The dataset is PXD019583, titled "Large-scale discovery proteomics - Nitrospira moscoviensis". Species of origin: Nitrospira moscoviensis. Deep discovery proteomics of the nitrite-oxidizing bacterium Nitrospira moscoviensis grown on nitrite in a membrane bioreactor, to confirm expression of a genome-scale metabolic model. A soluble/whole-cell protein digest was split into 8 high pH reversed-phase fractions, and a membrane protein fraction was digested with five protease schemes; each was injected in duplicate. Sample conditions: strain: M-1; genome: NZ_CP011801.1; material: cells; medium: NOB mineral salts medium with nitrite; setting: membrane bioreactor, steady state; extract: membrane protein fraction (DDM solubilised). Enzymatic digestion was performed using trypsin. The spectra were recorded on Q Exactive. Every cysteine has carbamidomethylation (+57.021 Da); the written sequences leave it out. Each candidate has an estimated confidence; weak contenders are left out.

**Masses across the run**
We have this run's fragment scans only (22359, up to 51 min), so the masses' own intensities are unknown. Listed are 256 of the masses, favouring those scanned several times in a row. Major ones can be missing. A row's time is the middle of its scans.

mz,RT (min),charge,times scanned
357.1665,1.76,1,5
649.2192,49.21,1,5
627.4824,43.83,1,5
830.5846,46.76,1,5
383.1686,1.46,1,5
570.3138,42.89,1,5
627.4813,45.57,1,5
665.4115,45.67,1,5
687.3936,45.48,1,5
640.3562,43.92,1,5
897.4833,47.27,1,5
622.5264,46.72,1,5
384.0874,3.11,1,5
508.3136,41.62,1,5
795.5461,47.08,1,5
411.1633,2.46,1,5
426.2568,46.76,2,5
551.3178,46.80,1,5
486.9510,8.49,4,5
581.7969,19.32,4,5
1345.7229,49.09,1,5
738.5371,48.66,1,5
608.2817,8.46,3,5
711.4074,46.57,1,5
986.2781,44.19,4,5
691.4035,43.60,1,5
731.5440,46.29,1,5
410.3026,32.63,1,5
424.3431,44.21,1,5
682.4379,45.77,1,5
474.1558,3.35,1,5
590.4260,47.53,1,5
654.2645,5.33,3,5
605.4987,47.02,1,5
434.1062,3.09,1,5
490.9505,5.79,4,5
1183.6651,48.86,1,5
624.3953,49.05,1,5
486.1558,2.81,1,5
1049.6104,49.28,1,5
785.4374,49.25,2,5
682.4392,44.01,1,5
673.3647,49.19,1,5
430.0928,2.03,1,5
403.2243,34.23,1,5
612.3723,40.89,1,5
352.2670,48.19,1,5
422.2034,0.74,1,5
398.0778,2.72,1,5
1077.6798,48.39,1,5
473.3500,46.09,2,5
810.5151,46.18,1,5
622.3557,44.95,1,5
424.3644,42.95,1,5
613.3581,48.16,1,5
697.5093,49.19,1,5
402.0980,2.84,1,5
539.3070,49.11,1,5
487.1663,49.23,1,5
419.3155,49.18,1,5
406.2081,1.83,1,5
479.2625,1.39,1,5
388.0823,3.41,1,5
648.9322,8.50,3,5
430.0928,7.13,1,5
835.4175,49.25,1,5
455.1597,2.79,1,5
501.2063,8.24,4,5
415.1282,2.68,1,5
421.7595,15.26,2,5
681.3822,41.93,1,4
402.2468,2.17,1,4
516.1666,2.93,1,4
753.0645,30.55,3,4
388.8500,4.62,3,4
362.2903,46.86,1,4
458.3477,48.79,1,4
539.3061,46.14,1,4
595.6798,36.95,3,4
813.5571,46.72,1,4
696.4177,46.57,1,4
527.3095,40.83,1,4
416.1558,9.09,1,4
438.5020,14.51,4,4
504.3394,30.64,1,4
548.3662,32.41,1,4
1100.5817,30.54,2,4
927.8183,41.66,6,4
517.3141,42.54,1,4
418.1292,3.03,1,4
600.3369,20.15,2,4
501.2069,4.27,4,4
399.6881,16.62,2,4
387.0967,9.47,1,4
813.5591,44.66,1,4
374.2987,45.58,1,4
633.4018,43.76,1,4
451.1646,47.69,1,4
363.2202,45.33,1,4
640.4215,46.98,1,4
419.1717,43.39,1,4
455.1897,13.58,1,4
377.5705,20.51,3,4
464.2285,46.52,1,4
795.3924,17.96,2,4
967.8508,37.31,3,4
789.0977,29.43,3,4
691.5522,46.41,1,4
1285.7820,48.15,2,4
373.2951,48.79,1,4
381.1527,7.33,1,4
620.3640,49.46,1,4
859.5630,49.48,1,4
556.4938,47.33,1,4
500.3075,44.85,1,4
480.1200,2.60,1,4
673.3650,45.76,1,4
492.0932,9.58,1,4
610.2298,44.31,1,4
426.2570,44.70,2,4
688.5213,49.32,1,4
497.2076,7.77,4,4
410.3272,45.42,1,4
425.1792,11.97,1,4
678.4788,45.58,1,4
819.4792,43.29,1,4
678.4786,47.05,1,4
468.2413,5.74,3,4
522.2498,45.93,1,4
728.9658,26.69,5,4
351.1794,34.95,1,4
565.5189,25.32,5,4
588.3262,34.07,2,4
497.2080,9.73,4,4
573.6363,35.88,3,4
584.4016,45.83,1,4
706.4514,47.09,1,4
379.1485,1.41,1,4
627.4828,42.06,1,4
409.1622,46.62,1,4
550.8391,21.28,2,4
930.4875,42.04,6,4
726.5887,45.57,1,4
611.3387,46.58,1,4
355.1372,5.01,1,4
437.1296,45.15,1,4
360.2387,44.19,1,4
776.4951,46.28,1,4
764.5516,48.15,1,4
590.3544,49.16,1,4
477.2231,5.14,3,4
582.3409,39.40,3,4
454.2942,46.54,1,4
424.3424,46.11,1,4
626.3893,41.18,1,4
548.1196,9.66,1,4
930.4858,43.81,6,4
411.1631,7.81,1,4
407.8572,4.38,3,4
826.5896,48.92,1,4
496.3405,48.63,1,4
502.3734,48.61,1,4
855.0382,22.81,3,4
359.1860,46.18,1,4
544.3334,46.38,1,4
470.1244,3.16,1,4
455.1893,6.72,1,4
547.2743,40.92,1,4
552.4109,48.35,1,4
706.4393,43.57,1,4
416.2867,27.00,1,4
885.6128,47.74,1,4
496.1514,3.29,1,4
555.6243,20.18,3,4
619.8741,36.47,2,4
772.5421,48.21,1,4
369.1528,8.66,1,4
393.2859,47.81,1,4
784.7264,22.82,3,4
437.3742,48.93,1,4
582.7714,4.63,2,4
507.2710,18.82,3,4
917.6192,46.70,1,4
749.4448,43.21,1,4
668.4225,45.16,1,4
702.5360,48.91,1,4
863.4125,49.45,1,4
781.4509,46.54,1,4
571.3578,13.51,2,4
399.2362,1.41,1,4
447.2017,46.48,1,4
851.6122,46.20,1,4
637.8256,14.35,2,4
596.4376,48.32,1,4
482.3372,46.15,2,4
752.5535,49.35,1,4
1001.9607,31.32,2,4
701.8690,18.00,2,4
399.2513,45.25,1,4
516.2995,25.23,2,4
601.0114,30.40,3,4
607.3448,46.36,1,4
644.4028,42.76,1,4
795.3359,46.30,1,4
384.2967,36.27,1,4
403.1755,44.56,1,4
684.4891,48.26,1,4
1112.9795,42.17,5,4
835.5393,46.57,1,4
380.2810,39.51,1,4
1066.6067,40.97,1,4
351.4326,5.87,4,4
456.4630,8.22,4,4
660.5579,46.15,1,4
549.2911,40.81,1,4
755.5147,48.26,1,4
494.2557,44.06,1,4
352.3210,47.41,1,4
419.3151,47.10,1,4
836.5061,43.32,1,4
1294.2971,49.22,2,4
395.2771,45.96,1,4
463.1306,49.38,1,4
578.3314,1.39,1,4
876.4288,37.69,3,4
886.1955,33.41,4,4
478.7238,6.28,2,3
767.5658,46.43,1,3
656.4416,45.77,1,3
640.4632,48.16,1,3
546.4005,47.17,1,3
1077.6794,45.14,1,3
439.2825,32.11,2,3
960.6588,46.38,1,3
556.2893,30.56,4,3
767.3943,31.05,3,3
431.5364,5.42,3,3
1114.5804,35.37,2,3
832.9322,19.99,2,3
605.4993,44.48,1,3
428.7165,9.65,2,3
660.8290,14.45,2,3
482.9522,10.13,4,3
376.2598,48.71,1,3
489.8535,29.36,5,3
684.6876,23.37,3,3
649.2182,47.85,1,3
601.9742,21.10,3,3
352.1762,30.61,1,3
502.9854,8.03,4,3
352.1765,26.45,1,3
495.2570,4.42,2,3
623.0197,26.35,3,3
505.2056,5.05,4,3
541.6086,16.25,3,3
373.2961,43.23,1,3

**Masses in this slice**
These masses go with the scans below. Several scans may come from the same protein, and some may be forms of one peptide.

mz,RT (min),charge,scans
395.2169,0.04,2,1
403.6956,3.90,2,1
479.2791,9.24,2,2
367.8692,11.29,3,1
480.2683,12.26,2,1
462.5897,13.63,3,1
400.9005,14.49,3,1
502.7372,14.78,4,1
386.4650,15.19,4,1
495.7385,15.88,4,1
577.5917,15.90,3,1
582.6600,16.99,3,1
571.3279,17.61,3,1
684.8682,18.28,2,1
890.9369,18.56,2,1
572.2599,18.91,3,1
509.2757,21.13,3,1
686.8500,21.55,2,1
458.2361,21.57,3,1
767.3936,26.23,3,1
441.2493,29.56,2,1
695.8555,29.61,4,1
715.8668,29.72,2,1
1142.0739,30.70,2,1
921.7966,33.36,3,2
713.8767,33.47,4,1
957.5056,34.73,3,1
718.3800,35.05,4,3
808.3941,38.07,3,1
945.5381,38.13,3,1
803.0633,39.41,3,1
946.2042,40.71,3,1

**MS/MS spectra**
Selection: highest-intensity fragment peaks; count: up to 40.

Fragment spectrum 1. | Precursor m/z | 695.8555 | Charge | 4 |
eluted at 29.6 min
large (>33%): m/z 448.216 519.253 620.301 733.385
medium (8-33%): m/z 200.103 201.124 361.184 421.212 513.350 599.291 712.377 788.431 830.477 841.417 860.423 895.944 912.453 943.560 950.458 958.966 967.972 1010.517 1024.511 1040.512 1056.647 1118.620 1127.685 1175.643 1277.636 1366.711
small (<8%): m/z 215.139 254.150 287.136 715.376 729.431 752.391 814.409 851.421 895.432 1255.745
Explained peaks:
- 361.184: y3
- 448.216: y4
- 519.253: y5
- 620.301: y6
- 733.385: y7
- 1277.636: y13
- 814.409: y17(2+)
- 599.291: b5
- 712.377: b6
- 841.417: b7
- 421.212: b7(2+)
- 912.453: b8
- 1040.512: b9
- 1366.711: b13
- 752.391: b14(2+)
- 860.423: b16(2+)
- 895.944: b17(2+)
- 967.972: b19(2+)
- 1024.511: b20(2+)
- 287.136: y2-17
- 715.376: y7-18
- 895.432: b8-17
- 851.421: b16-18(2+)
- 958.966: b19-18(2+)
- 200.103: internal AQ
- 215.139: internal LT
Peptide: QRNAELEAQLAAAHSEASGLLTASGER (99%)

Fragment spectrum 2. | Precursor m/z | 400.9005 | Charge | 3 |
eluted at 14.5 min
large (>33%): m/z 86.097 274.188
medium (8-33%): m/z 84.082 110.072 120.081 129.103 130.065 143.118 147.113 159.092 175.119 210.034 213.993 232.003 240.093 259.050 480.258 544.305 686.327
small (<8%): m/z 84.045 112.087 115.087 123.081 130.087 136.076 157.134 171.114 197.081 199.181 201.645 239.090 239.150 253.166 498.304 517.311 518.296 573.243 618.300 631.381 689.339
Explained peaks:
- 147.113: y1
- 201.645: y3(2+)
- 517.311: y4
- 544.305: y8(2+)
- 498.304: b4
- 129.103: y1-18
- 130.087: y1-17
- 199.181: a2
- 573.243: internal RDWD
- 84.082: immonium K-17
- 86.097: immonium L/I
- 112.087: immonium R-17
- 159.092: immonium W
Peptide: LLRDWDVRK (99%)

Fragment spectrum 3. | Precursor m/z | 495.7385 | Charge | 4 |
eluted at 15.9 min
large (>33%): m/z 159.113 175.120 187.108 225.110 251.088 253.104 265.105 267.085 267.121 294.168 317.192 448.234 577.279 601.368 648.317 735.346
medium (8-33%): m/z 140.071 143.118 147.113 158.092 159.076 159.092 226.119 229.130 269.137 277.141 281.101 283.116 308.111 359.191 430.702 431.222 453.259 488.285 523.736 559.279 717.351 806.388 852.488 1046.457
Explained peaks:
- 175.120: y1
- 317.192: y3
- 448.234: y4
- 577.279: y5
- 648.317: y6
- 735.346: y7
- 806.388: y8
- 294.168: b2
- 431.222: b3
- 559.279: b4
- 430.702: b6(2+)
- 1046.457: b8
- 523.736: b8(2+)
- 158.092: y1-17
- 229.130: y2-17
- 277.141: b2-17
- 159.076: internal AS
- 159.092: immonium W
Peptide: HRHQWDADKASAEMAAR (99%)

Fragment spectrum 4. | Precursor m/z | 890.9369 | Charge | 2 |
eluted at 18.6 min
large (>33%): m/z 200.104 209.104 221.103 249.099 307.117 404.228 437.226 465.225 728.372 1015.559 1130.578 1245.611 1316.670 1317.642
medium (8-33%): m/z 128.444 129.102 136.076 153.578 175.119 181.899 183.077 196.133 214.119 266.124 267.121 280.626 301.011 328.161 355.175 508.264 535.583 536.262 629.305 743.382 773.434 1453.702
Explained peaks:
- 175.119: y1
- 404.228: y4
- 773.434: y7
- 1015.559: y9
- 1130.578: y10
- 1245.611: y11
- 1316.670: y12
- 1453.702: y13
- 200.104: b2
- 328.161: b3
- 465.225: b4
- 536.262: b5
- 183.077: b2-17
- 437.226: a4
- 508.264: a5
- 209.104: internal HA
- 266.124: internal QH
Peptide: AQQHAN[Deamidated]DLEQQLASAR (99%)

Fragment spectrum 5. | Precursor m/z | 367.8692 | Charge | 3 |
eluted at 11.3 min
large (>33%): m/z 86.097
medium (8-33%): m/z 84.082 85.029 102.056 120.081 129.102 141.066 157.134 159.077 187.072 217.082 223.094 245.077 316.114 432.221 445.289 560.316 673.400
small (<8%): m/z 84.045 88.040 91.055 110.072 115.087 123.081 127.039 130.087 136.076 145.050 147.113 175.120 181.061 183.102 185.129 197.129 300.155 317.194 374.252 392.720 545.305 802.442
Explained peaks:
- 147.113: y1
- 374.252: y3
- 445.289: y4
- 560.316: y5
- 673.400: y6
- 802.442: y7
- 185.129: b2
- 300.155: b3
- 129.102: y1-18
- 130.087: y1-17
- 392.720: y7-18(2+)
- 157.134: a2
- 159.077: internal AD-28
- 187.072: internal AD
- 217.082: internal DE-28
- 245.077: internal DE
- 316.114: internal ADE
- 84.045: immonium E-18
- 84.082: immonium K-17
- 86.097: immonium L/I
- 88.040: immonium D
- 102.056: immonium E
Peptide: LADELDAARK (99%)

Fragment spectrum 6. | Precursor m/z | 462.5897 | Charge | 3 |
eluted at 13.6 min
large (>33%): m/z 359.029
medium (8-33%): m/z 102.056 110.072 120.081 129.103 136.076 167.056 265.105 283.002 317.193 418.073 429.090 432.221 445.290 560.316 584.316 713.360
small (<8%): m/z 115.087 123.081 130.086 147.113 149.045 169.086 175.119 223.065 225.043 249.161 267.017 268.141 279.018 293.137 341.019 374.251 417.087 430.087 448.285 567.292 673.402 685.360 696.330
Relative to scan 5, the neutral mass is about 284.16 Da heavier. Recurring here: scan 5's y1, y3, y4, y5 and y6. Moved by the same mass: scan 5's b3 to 584.316 (b5 here).
Explained peaks:
- 147.113: y1
- 374.251: y3
- 445.290: y4
- 560.316: y5
- 673.402: y6
- 584.316: b5
- 713.360: b6
- 129.103: y1-18
- 130.086: y1-17
- 268.141: b2-17
- 567.292: b5-17
- 696.330: b6-17
- 685.360: a6
- 102.056: immonium E
Peptide: QRLADELDAARK (99%)

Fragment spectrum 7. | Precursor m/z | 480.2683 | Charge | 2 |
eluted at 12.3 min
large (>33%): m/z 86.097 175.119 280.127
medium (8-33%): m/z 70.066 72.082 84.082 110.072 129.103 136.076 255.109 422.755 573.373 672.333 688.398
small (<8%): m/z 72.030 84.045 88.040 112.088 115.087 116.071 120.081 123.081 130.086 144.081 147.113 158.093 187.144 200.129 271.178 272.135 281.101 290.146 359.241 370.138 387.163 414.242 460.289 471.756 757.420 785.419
Explained peaks:
- 175.119: y1
- 359.241: y3
- 460.289: y4
- 573.373: y5
- 688.398: y6
- 422.755: y7(2+)
- 272.135: b2
- 387.163: b3
- 672.333: b6
- 785.419: b7
- 158.093: y1-17
- 271.178: y2-17
- 414.242: y7-17(2+)
- 255.109: b2-17
- 370.138: b3-17
- 88.040: a1
- 757.420: a7
- 471.756: precursor-17(2+)
- 86.097: immonium L/I
- 112.088: immonium R-17
Peptide: DRDLTALR (99%)

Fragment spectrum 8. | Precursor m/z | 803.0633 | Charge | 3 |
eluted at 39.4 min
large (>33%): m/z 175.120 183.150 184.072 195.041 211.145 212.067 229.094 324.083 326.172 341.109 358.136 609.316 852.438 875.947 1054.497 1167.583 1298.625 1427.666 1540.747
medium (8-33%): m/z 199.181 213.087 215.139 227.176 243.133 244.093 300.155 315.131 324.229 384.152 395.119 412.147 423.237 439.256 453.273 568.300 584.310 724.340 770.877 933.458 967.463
Explained peaks:
- 175.120: y1
- 423.237: y3
- 609.316: y4
- 724.340: y5
- 852.438: y6
- 967.463: y7
- 1054.497: y8
- 1167.583: y9
- 1298.625: y10
- 1427.666: y11
- 1540.747: y12
- 770.877: y12(2+)
- 875.947: y14(2+)
- 933.458: y15(2+)
- 229.094: b2
- 358.136: b3
- 212.067: b2-17
- 341.109: b3-17
- 412.147: b4-17
- 183.150: internal PL-28
- 199.181: internal LI-28
- 211.145: internal PL
- 213.087: internal DP
- 215.139: internal IE-28
- 227.176: internal LI
- 243.133: internal IE
- 244.093: internal NE
- 300.155: internal AID
- 315.131: internal NEA
- 324.229: internal PLI
- 326.172: internal IDP
- 439.256: internal IDPL
- 453.273: internal PLIE
- 584.310: internal PLIEM
Peptide: NNEAIDPLIEMLSDKDWFTR (99%)

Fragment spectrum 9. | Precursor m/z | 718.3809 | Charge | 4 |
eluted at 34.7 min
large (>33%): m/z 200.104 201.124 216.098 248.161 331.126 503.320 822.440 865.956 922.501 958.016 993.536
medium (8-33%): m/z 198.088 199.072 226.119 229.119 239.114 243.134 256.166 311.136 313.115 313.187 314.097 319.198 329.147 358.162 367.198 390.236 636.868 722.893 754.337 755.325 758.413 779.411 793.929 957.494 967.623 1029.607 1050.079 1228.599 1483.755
Explained peaks:
- 248.161: y2
- 319.198: y3
- 390.236: y4
- 503.320: y5
- 1029.607: y10
- 636.868: y12(2+)
- 722.893: y14(2+)
- 758.413: y15(2+)
- 793.929: y16(2+)
- 822.440: y17(2+)
- 865.956: y18(2+)
- 922.501: y19(2+)
- 958.016: y20(2+)
- 993.536: y21(2+)
- 1050.079: y22(2+)
- 216.098: b2
- 331.126: b3
- 1483.755: b16
- 198.088: b2-18
- 199.072: b2-17
- 313.115: b3-18
- 314.097: b3-17
- 754.337: b7-18
- 755.325: b7-17
- 200.104: internal AQ
- 201.124: internal LS
- 229.119: internal DL
- 243.134: internal LE
- 256.166: internal LAA
- 311.136: internal EAQ-18
- 313.187: internal AQL
- 329.147: internal EAQ
- 358.162: internal DLE
Peptide: NTDLEAQLAALSGAAGDKDRLAADLAATK (99%)

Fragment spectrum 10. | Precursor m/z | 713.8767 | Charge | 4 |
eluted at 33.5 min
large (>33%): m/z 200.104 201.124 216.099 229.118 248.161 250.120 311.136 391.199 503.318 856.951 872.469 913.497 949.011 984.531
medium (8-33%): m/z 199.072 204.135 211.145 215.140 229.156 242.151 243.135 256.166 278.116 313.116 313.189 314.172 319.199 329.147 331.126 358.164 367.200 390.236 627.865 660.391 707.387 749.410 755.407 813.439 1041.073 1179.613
Explained peaks:
- 248.161: y2
- 319.199: y3
- 390.236: y4
- 503.318: y5
- 627.865: y12(2+)
- 749.410: y15(2+)
- 813.439: y17(2+)
- 856.951: y18(2+)
- 913.497: y19(2+)
- 949.011: y20(2+)
- 984.531: y21(2+)
- 1041.073: y22(2+)
- 216.099: b2
- 331.126: b3
- 199.072: b2-17
- 313.116: b3-18
- 200.104: internal AQ
- 201.124: internal LS
- 215.140: internal LE-28
- 229.118: internal DL
- 242.151: internal QL
- 243.135: internal LE
- 256.166: internal LAA
- 311.136: internal EAQ-18
- 313.189: internal AQL
- 314.172: internal LEA
- 329.147: internal EAQ
- 358.164: internal DLE
Peptide: NTDLEAQLAALSGAAGDKD[Dehydrated]RLAADLAATK (40%) / NTDLEAQLAALSGAAGDKDRLAAD[Dehydrated]LAATK (40%) / none of these (20%)
Positional isomers that this scan does not fully resolve.

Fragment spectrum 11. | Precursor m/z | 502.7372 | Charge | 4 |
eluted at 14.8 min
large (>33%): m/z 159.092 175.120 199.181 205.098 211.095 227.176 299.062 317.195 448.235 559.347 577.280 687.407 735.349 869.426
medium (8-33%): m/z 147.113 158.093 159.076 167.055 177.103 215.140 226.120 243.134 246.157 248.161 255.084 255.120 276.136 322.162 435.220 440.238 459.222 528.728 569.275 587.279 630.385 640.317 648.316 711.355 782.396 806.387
Compared with scan 3, the neutral mass is about 27.99 Da heavier. Recurring here: scan 3's y1, y3, y4, y5, y6, y7 and y8. Moved by the same mass: that scan's b2 to 322.162, b3 to 459.222, b4 to 587.279.
Explained peaks:
- 175.120: y1
- 246.157: y2
- 317.195: y3
- 448.235: y4
- 577.280: y5
- 648.316: y6
- 735.349: y7
- 806.387: y8
- 322.162: b2
- 459.222: b3
- 587.279: b4
- 158.093: y1-17
- 569.275: b4-18
- 528.728: b8-18(2+)
- 159.092: immonium W
Peptide: [Formyl]-HRHQWDADKASAEMAAR (85%) / none of these (15%)

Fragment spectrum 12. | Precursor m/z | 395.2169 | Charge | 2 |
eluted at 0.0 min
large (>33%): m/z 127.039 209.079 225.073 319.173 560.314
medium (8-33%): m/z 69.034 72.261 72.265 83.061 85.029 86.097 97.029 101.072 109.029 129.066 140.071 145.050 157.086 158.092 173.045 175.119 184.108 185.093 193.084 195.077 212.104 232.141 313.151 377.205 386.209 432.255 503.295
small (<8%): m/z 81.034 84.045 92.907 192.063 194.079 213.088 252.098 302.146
Explained peaks:
- 175.119: y1
- 232.141: y2
- 319.173: y3
- 432.255: y4
- 503.295: y5
- 560.314: y6
- 158.092: y1-17
- 302.146: y3-17
- 212.104: b2-18
- 213.088: b2-17
- 101.072: a1
- 386.209: precursor-18(2+)
- 84.045: immonium Q-17
- 86.097: immonium L/I
Peptide: QTGALSGR (99%)

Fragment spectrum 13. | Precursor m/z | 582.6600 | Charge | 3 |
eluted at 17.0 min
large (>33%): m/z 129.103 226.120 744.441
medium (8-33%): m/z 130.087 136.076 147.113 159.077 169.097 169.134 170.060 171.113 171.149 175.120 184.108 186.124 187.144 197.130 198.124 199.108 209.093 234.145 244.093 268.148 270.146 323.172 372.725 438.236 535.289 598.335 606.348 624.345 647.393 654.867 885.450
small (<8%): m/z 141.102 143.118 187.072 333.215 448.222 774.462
Explained peaks:
- 147.113: y1
- 647.393: y5
- 744.441: y6
- 372.725: y6(2+)
- 606.348: y11(2+)
- 654.867: y12(2+)
- 199.108: b2
- 270.146: b3
- 438.236: b5
- 535.289: b6
- 129.103: y1-18
- 130.087: y1-17
- 885.450: b10-18
- 171.113: a2
- 323.172: internal PPQ
- 598.335: internal PPQFK
Peptide: TPAPAPPPSSVPPQFKK (90%)

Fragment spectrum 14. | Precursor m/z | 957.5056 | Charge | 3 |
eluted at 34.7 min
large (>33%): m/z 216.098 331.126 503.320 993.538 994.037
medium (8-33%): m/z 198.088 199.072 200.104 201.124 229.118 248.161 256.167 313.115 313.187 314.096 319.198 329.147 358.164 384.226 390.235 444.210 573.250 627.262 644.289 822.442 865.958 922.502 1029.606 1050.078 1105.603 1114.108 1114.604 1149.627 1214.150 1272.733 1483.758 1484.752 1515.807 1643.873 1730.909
The same neutral mass as scan 9, at another charge and at about the same time. Recurring here: that scan's y4, y5, y10, y17(2+), y18(2+), y19(2+), y21(2+) and y22(2+).
Explained peaks:
- 248.161: y2
- 319.198: y3
- 390.235: y4
- 503.320: y5
- 1029.606: y10
- 1272.733: y12
- 1515.807: y15
- 1643.873: y17
- 822.442: y17(2+)
- 1730.909: y18
- 865.958: y18(2+)
- 922.502: y19(2+)
- 993.538: y21(2+)
- 1050.078: y22(2+)
- 1114.108: y23(2+)
- 1149.627: y24(2+)
- 1214.150: y25(2+)
- 216.098: b2
- 331.126: b3
- 444.210: b4
- 573.250: b5
- 644.289: b6
- 1105.603: y23-17(2+)
- 198.088: b2-18
- 199.072: b2-17
- 313.115: b3-18
- 314.096: b3-17
- 627.262: b6-17
- 200.104: internal AQ
- 201.124: internal LS
- 229.118: internal DL
- 256.167: internal LAA
- 313.187: internal AQL
- 329.147: internal EAQ
- 358.164: internal DLE
- 384.226: internal AQLA
- 994.037: y21(2+)+i
- 1114.604: y23(2+)+i
Peptide: NTDLEAQLAALSGAAGDKDRLAADLAATK (99%)

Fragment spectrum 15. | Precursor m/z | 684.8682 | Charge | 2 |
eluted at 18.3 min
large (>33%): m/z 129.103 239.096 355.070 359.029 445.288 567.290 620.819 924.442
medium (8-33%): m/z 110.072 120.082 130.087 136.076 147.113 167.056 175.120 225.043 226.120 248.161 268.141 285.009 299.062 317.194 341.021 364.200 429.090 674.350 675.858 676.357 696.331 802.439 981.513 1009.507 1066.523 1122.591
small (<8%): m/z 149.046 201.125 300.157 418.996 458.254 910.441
Compared with scan 6, this peptide measures about 17.03 Da lighter. Shared peaks include scan 6's y1 and y4. Moved by the same mass: that scan's b5 to 567.290, b6 to 696.331.
Explained peaks:
- 147.113: y1
- 445.288: y4
- 802.439: y7
- 268.141: b2
- 567.290: b5
- 696.331: b6
- 924.442: b8
- 1066.523: b10
- 129.103: y1-18
- 130.087: y1-17
- 364.200: b3-17
- 675.858: precursor-18(2+)
- 676.357: precursor-17(2+)
- 300.157: internal LAD
Peptide: [Gln->pyro-Glu]-QRLADELDAARK (99%)

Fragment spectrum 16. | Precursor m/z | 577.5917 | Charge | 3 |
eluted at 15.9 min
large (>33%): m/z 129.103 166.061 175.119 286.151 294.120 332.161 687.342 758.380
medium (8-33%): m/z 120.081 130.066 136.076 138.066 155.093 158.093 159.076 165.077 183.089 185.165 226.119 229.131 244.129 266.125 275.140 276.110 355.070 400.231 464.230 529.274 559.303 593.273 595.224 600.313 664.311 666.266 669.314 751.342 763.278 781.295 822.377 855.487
Explained peaks:
- 175.119: y1
- 464.230: y4
- 593.273: y5
- 664.311: y6
- 751.342: y7
- 822.377: y8
- 166.061: b1
- 294.120: b2
- 595.224: b4
- 666.266: b5
- 781.295: b6
- 158.093: y1-17
- 229.131: y2-17
- 400.231: y4-64
- 529.274: y5-64
- 600.313: y6-64
- 687.342: y7-64
- 758.380: y8-64
- 276.110: b2-18
- 763.278: b6-18
- 138.066: a1
- 266.125: a2
- 159.076: internal AS
- 244.129: internal DK
Peptide: [Formyl]-HQWDADKASAEM[Oxidation]AAR (90%)

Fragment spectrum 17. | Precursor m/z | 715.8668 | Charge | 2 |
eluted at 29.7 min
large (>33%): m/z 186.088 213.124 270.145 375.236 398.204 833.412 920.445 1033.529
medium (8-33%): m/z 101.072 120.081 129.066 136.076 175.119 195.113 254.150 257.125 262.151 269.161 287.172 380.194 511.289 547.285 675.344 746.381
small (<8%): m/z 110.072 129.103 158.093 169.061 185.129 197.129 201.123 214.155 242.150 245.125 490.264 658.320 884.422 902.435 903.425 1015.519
Explained peaks:
- 175.119: y1
- 262.151: y2
- 375.236: y3
- 490.264: y4
- 547.285: y5
- 675.344: y6
- 746.381: y7
- 833.412: y8
- 920.445: y9
- 1033.529: y10
- 213.124: b2
- 270.145: b3
- 398.204: b4
- 511.289: b5
- 158.093: y1-17
- 245.125: y2-17
- 658.320: y6-17
- 902.435: y9-18
- 903.425: y9-17
- 1015.519: y10-18
- 195.113: b2-18
- 380.194: b4-18
- 185.129: a2
- 242.150: a3
- 129.066: internal AG
- 186.088: internal GQ
- 201.123: internal LS
- 257.125: internal AGQ
- 101.072: immonium Q
Peptide: [Formyl]-LAGQLSSAQGDLSR (85%) / none of these (15%)

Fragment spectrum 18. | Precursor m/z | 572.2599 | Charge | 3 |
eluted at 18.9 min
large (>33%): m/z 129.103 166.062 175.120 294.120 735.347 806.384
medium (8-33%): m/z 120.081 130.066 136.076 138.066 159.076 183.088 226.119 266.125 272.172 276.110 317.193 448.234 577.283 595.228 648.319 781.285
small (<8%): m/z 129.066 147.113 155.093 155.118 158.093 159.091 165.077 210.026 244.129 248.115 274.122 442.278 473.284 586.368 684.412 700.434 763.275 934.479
Relative to scan 16, the neutral mass is about 16.00 Da lighter. Recurring here: that scan's b1, b2, b4, b6 and y1. Shifted by that mass: scan 16's y4 to 448.234, y5 to 577.283, y6 to 648.319, y7 to 735.347, y8 to 806.384.
Explained peaks:
- 175.120: y1
- 317.193: y3
- 448.234: y4
- 577.283: y5
- 648.319: y6
- 735.347: y7
- 806.384: y8
- 934.479: y9
- 166.062: b1
- 294.120: b2
- 595.228: b4
- 781.285: b6
- 158.093: y1-17
- 276.110: b2-18
- 763.275: b6-18
- 138.066: a1
- 266.125: a2
- 159.076: internal AS
- 244.129: internal DK
- 274.122: internal MAA
- 159.091: immonium W
Peptide: [Formyl]-HQWDADKASAEMAAR (90%)

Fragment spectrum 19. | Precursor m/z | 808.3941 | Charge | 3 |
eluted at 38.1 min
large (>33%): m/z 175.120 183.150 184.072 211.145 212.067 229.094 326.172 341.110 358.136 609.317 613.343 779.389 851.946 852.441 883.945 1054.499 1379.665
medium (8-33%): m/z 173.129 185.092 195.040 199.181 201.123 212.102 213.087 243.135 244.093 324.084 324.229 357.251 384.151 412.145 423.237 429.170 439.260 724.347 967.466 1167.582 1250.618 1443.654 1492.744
Compared with scan 8, the neutral mass is about 15.99 Da heavier. The peaks in common include that scan's y1, y3, y4, y5, y6, y7, y8 and y9. Shifted by that mass, divided by the ion's charge: that scan's y11 to 1443.654, y14(2+) to 883.945.
Explained peaks:
- 175.120: y1
- 423.237: y3
- 609.317: y4
- 724.347: y5
- 852.441: y6
- 967.466: y7
- 1054.499: y8
- 1167.582: y9
- 1443.654: y11
- 883.945: y14(2+)
- 229.094: b2
- 358.136: b3
- 429.170: b4
- 1250.618: y10-64
- 1379.665: y11-64
- 1492.744: y12-64
- 851.946: y14-64(2+)
- 212.067: b2-17
- 341.110: b3-17
- 412.145: b4-17
- 173.129: internal LS-28
- 183.150: internal PL-28
- 185.092: internal DP-28
- 201.123: internal LS
- 211.145: internal PL
- 213.087: internal DP
- 243.135: internal IE
- 244.093: internal NE
- 324.229: internal PLI
- 326.172: internal IDP
Peptide: NNEAIDPLIEM[Oxidation]LSDKDWFTR (99%)

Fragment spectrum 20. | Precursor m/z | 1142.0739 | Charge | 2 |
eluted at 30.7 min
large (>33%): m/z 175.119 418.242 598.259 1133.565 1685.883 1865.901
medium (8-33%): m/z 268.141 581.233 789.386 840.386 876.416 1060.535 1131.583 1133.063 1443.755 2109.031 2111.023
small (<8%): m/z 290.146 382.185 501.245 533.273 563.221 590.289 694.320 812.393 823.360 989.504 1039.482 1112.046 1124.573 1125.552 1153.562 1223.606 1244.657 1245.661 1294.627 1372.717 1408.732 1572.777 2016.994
Explained peaks:
- 175.119: y1
- 290.146: y2
- 418.242: y3
- 533.273: y4
- 590.289: y5
- 789.386: y8
- 876.416: y9
- 989.504: y10
- 1060.535: y11
- 1131.583: y12
- 1244.657: y13
- 1372.717: y14
- 1443.755: y15
- 1685.883: y17
- 268.141: b2
- 382.185: b3
- 598.259: b5
- 840.386: b7
- 1039.482: b9
- 1223.606: b11
- 1294.627: b12
- 1865.901: b19
- 2109.031: b21
- 581.233: b5-17
- 694.320: b6-17
- 823.360: b7-17
- 812.393: a7
- 1133.063: precursor-18(2+)
- 1133.565: precursor-17(2+)
- 1245.661: y13+i
Peptide: [Gln->pyro-Glu]-QRNTDLEAQLAALSGAAGDKDR (99%)

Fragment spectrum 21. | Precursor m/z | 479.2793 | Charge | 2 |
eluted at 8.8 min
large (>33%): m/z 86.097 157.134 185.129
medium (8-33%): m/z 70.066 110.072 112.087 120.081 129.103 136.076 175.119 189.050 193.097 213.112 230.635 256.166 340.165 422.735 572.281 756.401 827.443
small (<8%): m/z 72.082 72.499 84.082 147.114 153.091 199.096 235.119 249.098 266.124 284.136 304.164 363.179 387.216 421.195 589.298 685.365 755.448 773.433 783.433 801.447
Explained peaks:
- 175.119: y1
- 304.164: y2
- 589.298: y4
- 773.433: y6
- 387.216: y6(2+)
- 422.735: y7(2+)
- 185.129: b2
- 256.166: b3
- 783.433: b7
- 572.281: y4-17
- 685.365: y5-17
- 756.401: y6-17
- 827.443: y7-17
- 157.134: a2
- 86.097: immonium L/I
- 112.087: immonium R-17
Peptide: LAALERER (99%)

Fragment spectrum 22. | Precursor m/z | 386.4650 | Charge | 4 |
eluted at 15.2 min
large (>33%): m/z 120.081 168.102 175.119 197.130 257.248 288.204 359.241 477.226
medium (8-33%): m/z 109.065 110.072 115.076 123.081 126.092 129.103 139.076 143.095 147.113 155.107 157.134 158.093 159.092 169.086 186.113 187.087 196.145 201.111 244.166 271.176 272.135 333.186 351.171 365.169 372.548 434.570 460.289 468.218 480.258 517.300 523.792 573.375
Compared with scan 7, the neutral mass is about 583.31 Da heavier. The peaks in common include that scan's y1, y3, y4 and y5.
Explained peaks:
- 175.119: y1
- 288.204: y2
- 359.241: y3
- 460.289: y4
- 573.375: y5
- 372.548: y9(3+)
- 434.570: y11(3+)
- 158.093: y1-17
- 271.176: y2-17
- 477.226: b8-17(2+)
Peptide: QLADRDRDLTALR (99%)

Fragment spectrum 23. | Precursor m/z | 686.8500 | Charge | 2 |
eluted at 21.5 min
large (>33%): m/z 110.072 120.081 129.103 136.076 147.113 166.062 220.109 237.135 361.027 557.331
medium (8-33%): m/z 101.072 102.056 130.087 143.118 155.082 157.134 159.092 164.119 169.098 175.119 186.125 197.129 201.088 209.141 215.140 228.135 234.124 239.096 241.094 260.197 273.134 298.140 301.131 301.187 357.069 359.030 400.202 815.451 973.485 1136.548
Explained peaks:
- 147.113: y1
- 260.197: y2
- 557.331: y5
- 973.485: y8
- 1136.548: y9
- 237.135: b2
- 400.202: b3
- 129.103: y1-18
- 130.087: y1-17
- 209.141: a2
- 169.098: internal PA
- 201.088: internal AE
- 273.134: internal HY-28
- 298.140: internal EPA
- 301.131: internal HY
- 102.056: immonium E
- 110.072: immonium H
- 136.076: immonium Y
- 159.092: immonium W
Peptide: VHYTWEPAELK (99%)

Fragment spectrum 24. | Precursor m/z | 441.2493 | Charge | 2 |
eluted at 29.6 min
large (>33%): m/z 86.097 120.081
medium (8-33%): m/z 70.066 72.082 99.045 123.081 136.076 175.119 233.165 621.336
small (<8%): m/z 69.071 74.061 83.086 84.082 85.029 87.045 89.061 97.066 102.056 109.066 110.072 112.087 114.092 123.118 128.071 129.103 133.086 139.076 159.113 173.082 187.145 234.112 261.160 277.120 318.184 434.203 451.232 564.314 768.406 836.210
Explained peaks:
- 175.119: y1
- 451.232: y3
- 564.314: y4
- 621.336: y5
- 768.406: y6
- 261.160: b2
- 318.184: b3
- 434.203: y3-17
- 233.165: a2
- 277.120: internal FE
- 86.097: immonium L/I
- 102.056: immonium E
- 112.087: immonium R-17
- 120.081: immonium F
Peptide: IFGLFER (98%)

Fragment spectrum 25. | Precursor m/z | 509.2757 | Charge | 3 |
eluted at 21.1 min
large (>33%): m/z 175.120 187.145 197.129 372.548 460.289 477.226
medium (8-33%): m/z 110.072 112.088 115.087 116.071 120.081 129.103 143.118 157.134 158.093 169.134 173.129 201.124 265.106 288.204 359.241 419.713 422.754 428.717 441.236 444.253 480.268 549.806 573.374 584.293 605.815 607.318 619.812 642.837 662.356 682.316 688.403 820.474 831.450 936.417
Against scan 22, this peptide measures about 17.03 Da lighter. The peaks in common include that scan's y1, y2, y3, y4 and y5.
Explained peaks:
- 175.120: y1
- 288.204: y2
- 359.241: y3
- 460.289: y4
- 573.374: y5
- 688.403: y6
- 422.754: y7(2+)
- 480.268: y8(2+)
- 682.316: b6
- 419.713: b7(2+)
- 477.226: b8(2+)
- 584.293: b10(2+)
- 619.812: b11(2+)
- 158.093: y1-17
- 549.806: y9-17(2+)
- 607.318: y10-17(2+)
- 642.837: y11-17(2+)
- 936.417: b8-17
- 197.129: a2
- 112.088: immonium R-17
Peptide: [Gln->pyro-Glu]-QLADRDRDLTALR (99%)

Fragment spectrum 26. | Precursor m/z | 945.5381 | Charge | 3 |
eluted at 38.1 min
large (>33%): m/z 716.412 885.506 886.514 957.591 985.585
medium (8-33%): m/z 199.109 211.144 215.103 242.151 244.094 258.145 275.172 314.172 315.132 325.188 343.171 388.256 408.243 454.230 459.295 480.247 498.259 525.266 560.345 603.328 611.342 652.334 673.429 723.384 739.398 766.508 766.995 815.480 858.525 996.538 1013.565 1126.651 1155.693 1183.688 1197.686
Explained peaks:
- 275.172: y2
- 388.256: y3
- 459.295: y4
- 560.345: y5
- 673.429: y6
- 885.506: y8
- 1013.565: y9
- 1126.651: y10
- 1197.686: y11
- 343.171: b3
- 603.328: b5
- 716.412: b6
- 815.480: b7
- 408.243: b7(2+)
- 886.514: b8
- 985.585: b9
- 1183.688: b11
- 258.145: y2-17
- 996.538: y9-17
- 858.525: a8
- 957.591: a9
- 1155.693: a11
- 199.109: internal PT
- 211.144: internal PI
- 242.151: internal LQ
- 244.094: internal NE
- 314.172: internal EAL
- 315.132: internal NEA
- 325.188: internal PIN
- 454.230: internal PINE
- 498.259: internal PDLTA
- 525.266: internal PINEA
- 611.342: internal PDLTAL
- 652.334: internal PTPINE
Peptide: RADFIIVAVPTPINEALQPDLTALQK as its M+1 isotope (98%)

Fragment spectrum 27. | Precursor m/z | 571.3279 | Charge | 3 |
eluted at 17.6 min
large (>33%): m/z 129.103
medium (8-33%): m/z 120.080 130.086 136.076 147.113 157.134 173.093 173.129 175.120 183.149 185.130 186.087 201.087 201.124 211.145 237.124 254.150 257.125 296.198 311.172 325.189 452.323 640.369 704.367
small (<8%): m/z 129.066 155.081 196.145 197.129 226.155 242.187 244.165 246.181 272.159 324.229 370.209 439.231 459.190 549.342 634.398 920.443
Explained peaks:
- 147.113: y1
- 246.181: y2
- 173.129: y3(2+)
- 704.367: y6
- 201.087: b2
- 129.103: y1-18
- 130.086: y1-17
- 640.369: y6-64
- 634.398: b6-18
- 173.093: a2
Peptide: EAIKPLLKDPDM[Oxidation]VVK (90%)

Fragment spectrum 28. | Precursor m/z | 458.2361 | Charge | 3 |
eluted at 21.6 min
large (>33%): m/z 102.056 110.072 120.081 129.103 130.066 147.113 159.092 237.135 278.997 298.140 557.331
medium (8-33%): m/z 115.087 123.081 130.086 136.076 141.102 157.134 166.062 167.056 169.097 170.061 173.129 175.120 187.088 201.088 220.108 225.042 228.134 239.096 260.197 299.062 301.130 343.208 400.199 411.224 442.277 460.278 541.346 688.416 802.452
Same neutral mass as scan 23, in a different charge state and at about the same time. Recurring here: scan 23's b2, b3, y1, y2 and y5.
Explained peaks:
- 147.113: y1
- 260.197: y2
- 460.278: y4
- 557.331: y5
- 237.135: b2
- 400.199: b3
- 129.103: y1-18
- 130.086: y1-17
- 298.140: internal EPA
- 411.224: internal PAEL
- 102.056: immonium E
- 110.072: immonium H
- 136.076: immonium Y
- 159.092: immonium W
Peptide: VHYTWEPAELK (99%)
Probable co-eluting peptide: INFVVPAR (2+), giving y1 175.120, b2 228.134, y3 343.208, y4 442.277, y5 541.346, y6 688.416

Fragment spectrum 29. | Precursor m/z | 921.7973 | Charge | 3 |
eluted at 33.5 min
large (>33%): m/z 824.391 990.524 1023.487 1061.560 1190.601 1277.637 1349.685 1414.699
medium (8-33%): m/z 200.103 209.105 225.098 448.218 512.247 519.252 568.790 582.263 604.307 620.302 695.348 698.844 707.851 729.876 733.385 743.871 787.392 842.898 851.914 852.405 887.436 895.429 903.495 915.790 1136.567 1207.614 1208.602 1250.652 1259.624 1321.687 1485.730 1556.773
Compared with scan 1, this peptide measures about 17.02 Da lighter. Recurring here: scan 1's y4, y5, y6, y7 and y13. Shifted by that mass: that scan's b5 to 582.263, b6 to 695.348, b7 to 824.391, b8 to 895.429, b9 to 1023.487.
Explained peaks:
- 448.218: y4
- 519.252: y5
- 620.302: y6
- 733.385: y7
- 903.495: y9
- 990.524: y10
- 1061.560: y11
- 1190.601: y12
- 1277.637: y13
- 1414.699: y14
- 707.851: y14(2+)
- 1485.730: y15
- 1556.773: y16
- 582.263: b5
- 695.348: b6
- 824.391: b7
- 895.429: b8
- 1023.487: b9
- 512.247: b9(2+)
- 1136.567: b10
- 568.790: b10(2+)
- 1207.614: b11
- 604.307: b11(2+)
- 1349.685: b13
- 743.871: b14(2+)
- 787.392: b15(2+)
- 851.914: b16(2+)
- 887.436: b17(2+)
- 1259.624: y13-18
- 698.844: y14-18(2+)
- 842.898: b16-18(2+)
- 1321.687: a13
- 915.790: precursor-18(3+)
- 200.103: internal AQ
- 209.105: internal AH
- 225.098: internal HS
Peptide: [Gln->pyro-Glu]-QRNAELEAQLAAAHSEASGLLTASGER (99%)

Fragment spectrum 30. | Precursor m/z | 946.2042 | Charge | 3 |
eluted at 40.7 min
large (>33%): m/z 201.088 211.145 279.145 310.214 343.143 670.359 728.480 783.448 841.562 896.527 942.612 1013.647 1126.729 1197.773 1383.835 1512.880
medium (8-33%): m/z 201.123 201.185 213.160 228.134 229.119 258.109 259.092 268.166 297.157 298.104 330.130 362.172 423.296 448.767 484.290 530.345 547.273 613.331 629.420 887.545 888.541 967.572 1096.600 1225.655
Explained peaks: nothing assigned
Peptide: none found

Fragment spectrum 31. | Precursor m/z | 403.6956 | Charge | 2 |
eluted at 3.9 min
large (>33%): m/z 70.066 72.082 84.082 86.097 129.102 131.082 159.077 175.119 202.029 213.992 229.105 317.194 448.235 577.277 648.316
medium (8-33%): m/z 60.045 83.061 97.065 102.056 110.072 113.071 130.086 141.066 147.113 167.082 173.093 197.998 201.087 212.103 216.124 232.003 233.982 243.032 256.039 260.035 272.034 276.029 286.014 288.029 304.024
Compared with scan 3, this peptide measures about 1173.55 Da lighter. Shared peaks include that scan's y1, y3, y4, y5 and y6.
Explained peaks:
- 175.119: y1
- 317.194: y3
- 448.235: y4
- 577.277: y5
- 648.316: y6
- 159.077: b2
- 141.066: b2-18
- 212.103: b3-18
- 131.082: a2
- 60.045: immonium S
- 102.056: immonium E
Peptide: ASAEMAAR (99%)

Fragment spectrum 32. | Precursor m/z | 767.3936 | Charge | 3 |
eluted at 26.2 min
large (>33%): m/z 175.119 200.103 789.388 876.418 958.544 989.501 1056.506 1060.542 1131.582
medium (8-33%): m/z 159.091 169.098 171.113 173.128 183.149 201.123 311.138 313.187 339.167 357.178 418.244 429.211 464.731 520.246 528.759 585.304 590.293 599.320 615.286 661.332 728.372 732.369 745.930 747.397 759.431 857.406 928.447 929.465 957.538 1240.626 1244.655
Compared with scan 20, the neutral mass is about 17.03 Da heavier. Shared peaks include that scan's y3, y5, y8, y9, y10, y11, y12 and y13. Shifted by that mass: scan 20's b5 to 615.286, b7 to 857.406, b9 to 1056.506, b11 to 1240.626.
Explained peaks:
- 175.119: y1
- 418.244: y3
- 590.293: y5
- 661.332: y6
- 732.369: y7
- 789.388: y8
- 876.418: y9
- 989.501: y10
- 1060.542: y11
- 1131.582: y12
- 1244.655: y13
- 615.286: b5
- 728.372: b6
- 857.406: b7
- 429.211: b7(2+)
- 928.447: b8
- 464.731: b8(2+)
- 1056.506: b9
- 528.759: b9(2+)
- 585.304: b10(2+)
- 1240.626: b11
- 520.246: b9-17(2+)
- 747.397: b14-18(2+)
- 173.128: internal LS-28
- 200.103: internal AQ
- 201.123: internal LS
- 313.187: internal AQL
Peptide: QRNTDLEAQLAALSGAAGDKDR (99%)

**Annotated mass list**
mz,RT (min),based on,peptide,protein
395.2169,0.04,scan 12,QTGALSGR,"Putative Outer membrane protein, OmpA/MotB family (A0A0K2G6R5)"
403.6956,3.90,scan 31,ASAEMAAR,"Putative Outer membrane protein, OmpA/MotB family (A0A0K2G6R5)"
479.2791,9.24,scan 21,LAALERER,"Putative Outer membrane protein, OmpA/MotB family (A0A0K2G6R5)"
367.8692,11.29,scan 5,LADELDAARK,"Putative Outer membrane protein, OmpA/MotB family (A0A0K2G6R5)"
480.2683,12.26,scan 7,DRDLTALR,"Putative Outer membrane protein, OmpA/MotB family (A0A0K2G6R5)"
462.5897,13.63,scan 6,QRLADELDAARK,"Putative Outer membrane protein, OmpA/MotB family (A0A0K2G6R5)"
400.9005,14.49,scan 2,LLRDWDVRK,HEAT repeat domain-containing protein (A0A0K2G9J4)
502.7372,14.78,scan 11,[Formyl]-HRHQWDADKASAEMAAR,"Putative Outer membrane protein, OmpA/MotB family (A0A0K2G6R5)"
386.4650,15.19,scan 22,QLADRDRDLTALR,"Putative Outer membrane protein, OmpA/MotB family (A0A0K2G6R5)"
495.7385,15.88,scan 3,HRHQWDADKASAEMAAR,"Putative Outer membrane protein, OmpA/MotB family (A0A0K2G6R5)"
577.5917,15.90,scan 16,[Formyl]-HQWDADKASAEM[Oxidation]AAR,"Putative Outer membrane protein, OmpA/MotB family (A0A0K2G6R5)"
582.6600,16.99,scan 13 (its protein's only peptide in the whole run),TPAPAPPPSSVPPQFKK,"Outer membrane lipoprotein, Slp family (A0A0K2GDN9) (rests on one peptide)"
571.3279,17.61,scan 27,EAIKPLLKDPDM[Oxidation]VVK,HEAT repeat domain-containing protein (A0A0K2G9J4)
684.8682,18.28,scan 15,[Gln->pyro-Glu]-QRLADELDAARK,"Putative Outer membrane protein, OmpA/MotB family (A0A0K2G6R5)"
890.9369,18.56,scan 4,AQQHAN[Deamidated]DLEQQLASAR,"Putative Outer membrane protein, OmpA/MotB family (A0A0K2G6R5)"
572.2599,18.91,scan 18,[Formyl]-HQWDADKASAEMAAR,"Putative Outer membrane protein, OmpA/MotB family (A0A0K2G6R5)"
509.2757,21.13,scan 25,[Gln->pyro-Glu]-QLADRDRDLTALR,"Putative Outer membrane protein, OmpA/MotB family (A0A0K2G6R5)"
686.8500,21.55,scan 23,VHYTWEPAELK,UDP-glucose/GDP-mannose dehydrogenase family protein (A0A0K2GGL3)
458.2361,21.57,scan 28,VHYTWEPAELK,UDP-glucose/GDP-mannose dehydrogenase family protein (A0A0K2GGL3)
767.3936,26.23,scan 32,QRNTDLEAQLAALSGAAGDKDR,"Putative Outer membrane protein, OmpA/MotB family (A0A0K2G6R5)"
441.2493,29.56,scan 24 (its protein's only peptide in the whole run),IFGLFER,histidine kinase (A0A0K2GAI2) (rests on one peptide)
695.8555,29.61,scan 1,QRNAELEAQLAAAHSEASGLLTASGER,"Putative Outer membrane protein, OmpA/MotB family (A0A0K2G6R5)"
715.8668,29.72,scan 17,[Formyl]-LAGQLSSAQGDLSR,"Putative Outer membrane protein, OmpA/MotB family (A0A0K2G6R5)"
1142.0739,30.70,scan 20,[Gln->pyro-Glu]-QRNTDLEAQLAALSGAAGDKDR,"Putative Outer membrane protein, OmpA/MotB family (A0A0K2G6R5)"
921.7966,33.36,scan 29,[Gln->pyro-Glu]-QRNAELEAQLAAAHSEASGLLTASGER,"Putative Outer membrane protein, OmpA/MotB family (A0A0K2G6R5)"
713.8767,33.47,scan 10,NTDLEAQLAALSGAAGDKD[Dehydrated]RLAADLAATK (only a guess),"Putative Outer membrane protein, OmpA/MotB family (A0A0K2G6R5), if the peptide is right"
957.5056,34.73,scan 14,NTDLEAQLAALSGAAGDKDRLAADLAATK,"Putative Outer membrane protein, OmpA/MotB family (A0A0K2G6R5)"
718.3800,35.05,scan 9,NTDLEAQLAALSGAAGDKDRLAADLAATK,"Putative Outer membrane protein, OmpA/MotB family (A0A0K2G6R5)"
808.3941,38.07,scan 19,NNEAIDPLIEM[Oxidation]LSDKDWFTR,HEAT repeat domain-containing protein (A0A0K2G9J4)
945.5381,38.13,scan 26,RADFIIVAVPTPINEALQPDLTALQK as its M+1 isotope,UDP-glucose/GDP-mannose dehydrogenase family protein (A0A0K2GGL3)
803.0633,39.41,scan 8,NNEAIDPLIEMLSDKDWFTR,HEAT repeat domain-containing protein (A0A0K2G9J4)
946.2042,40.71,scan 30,unknown,-

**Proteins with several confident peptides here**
- Scans 1, 3, 4, 5, 6, 7, 9, 11, 12, 14, 15, 16, 17, 18, 20, 21, 22, 25, 29, 31 and 32: 14 peptides of Putative Outer membrane protein, OmpA/MotB family (NITMOv2_0198, A0A0K2G6R5). These scans cover residues 37-81, 88-100 and 109-196 of its 415 residues. Scan 10 may belong here too.
- Scans 2, 8, 19 and 27: 3 peptides of HEAT repeat domain-containing protein (NITMOv2_1179, A0A0K2G9J4). These scans cover residues 124-132, 202-221 and 238-252 of its 274 residues.
- Scans 23, 26 and 28: 2 peptides of UDP-glucose/GDP-mannose dehydrogenase family protein (NITMOv2_3370, A0A0K2GGL3). These scans cover residues 64-100 of its 431 residues.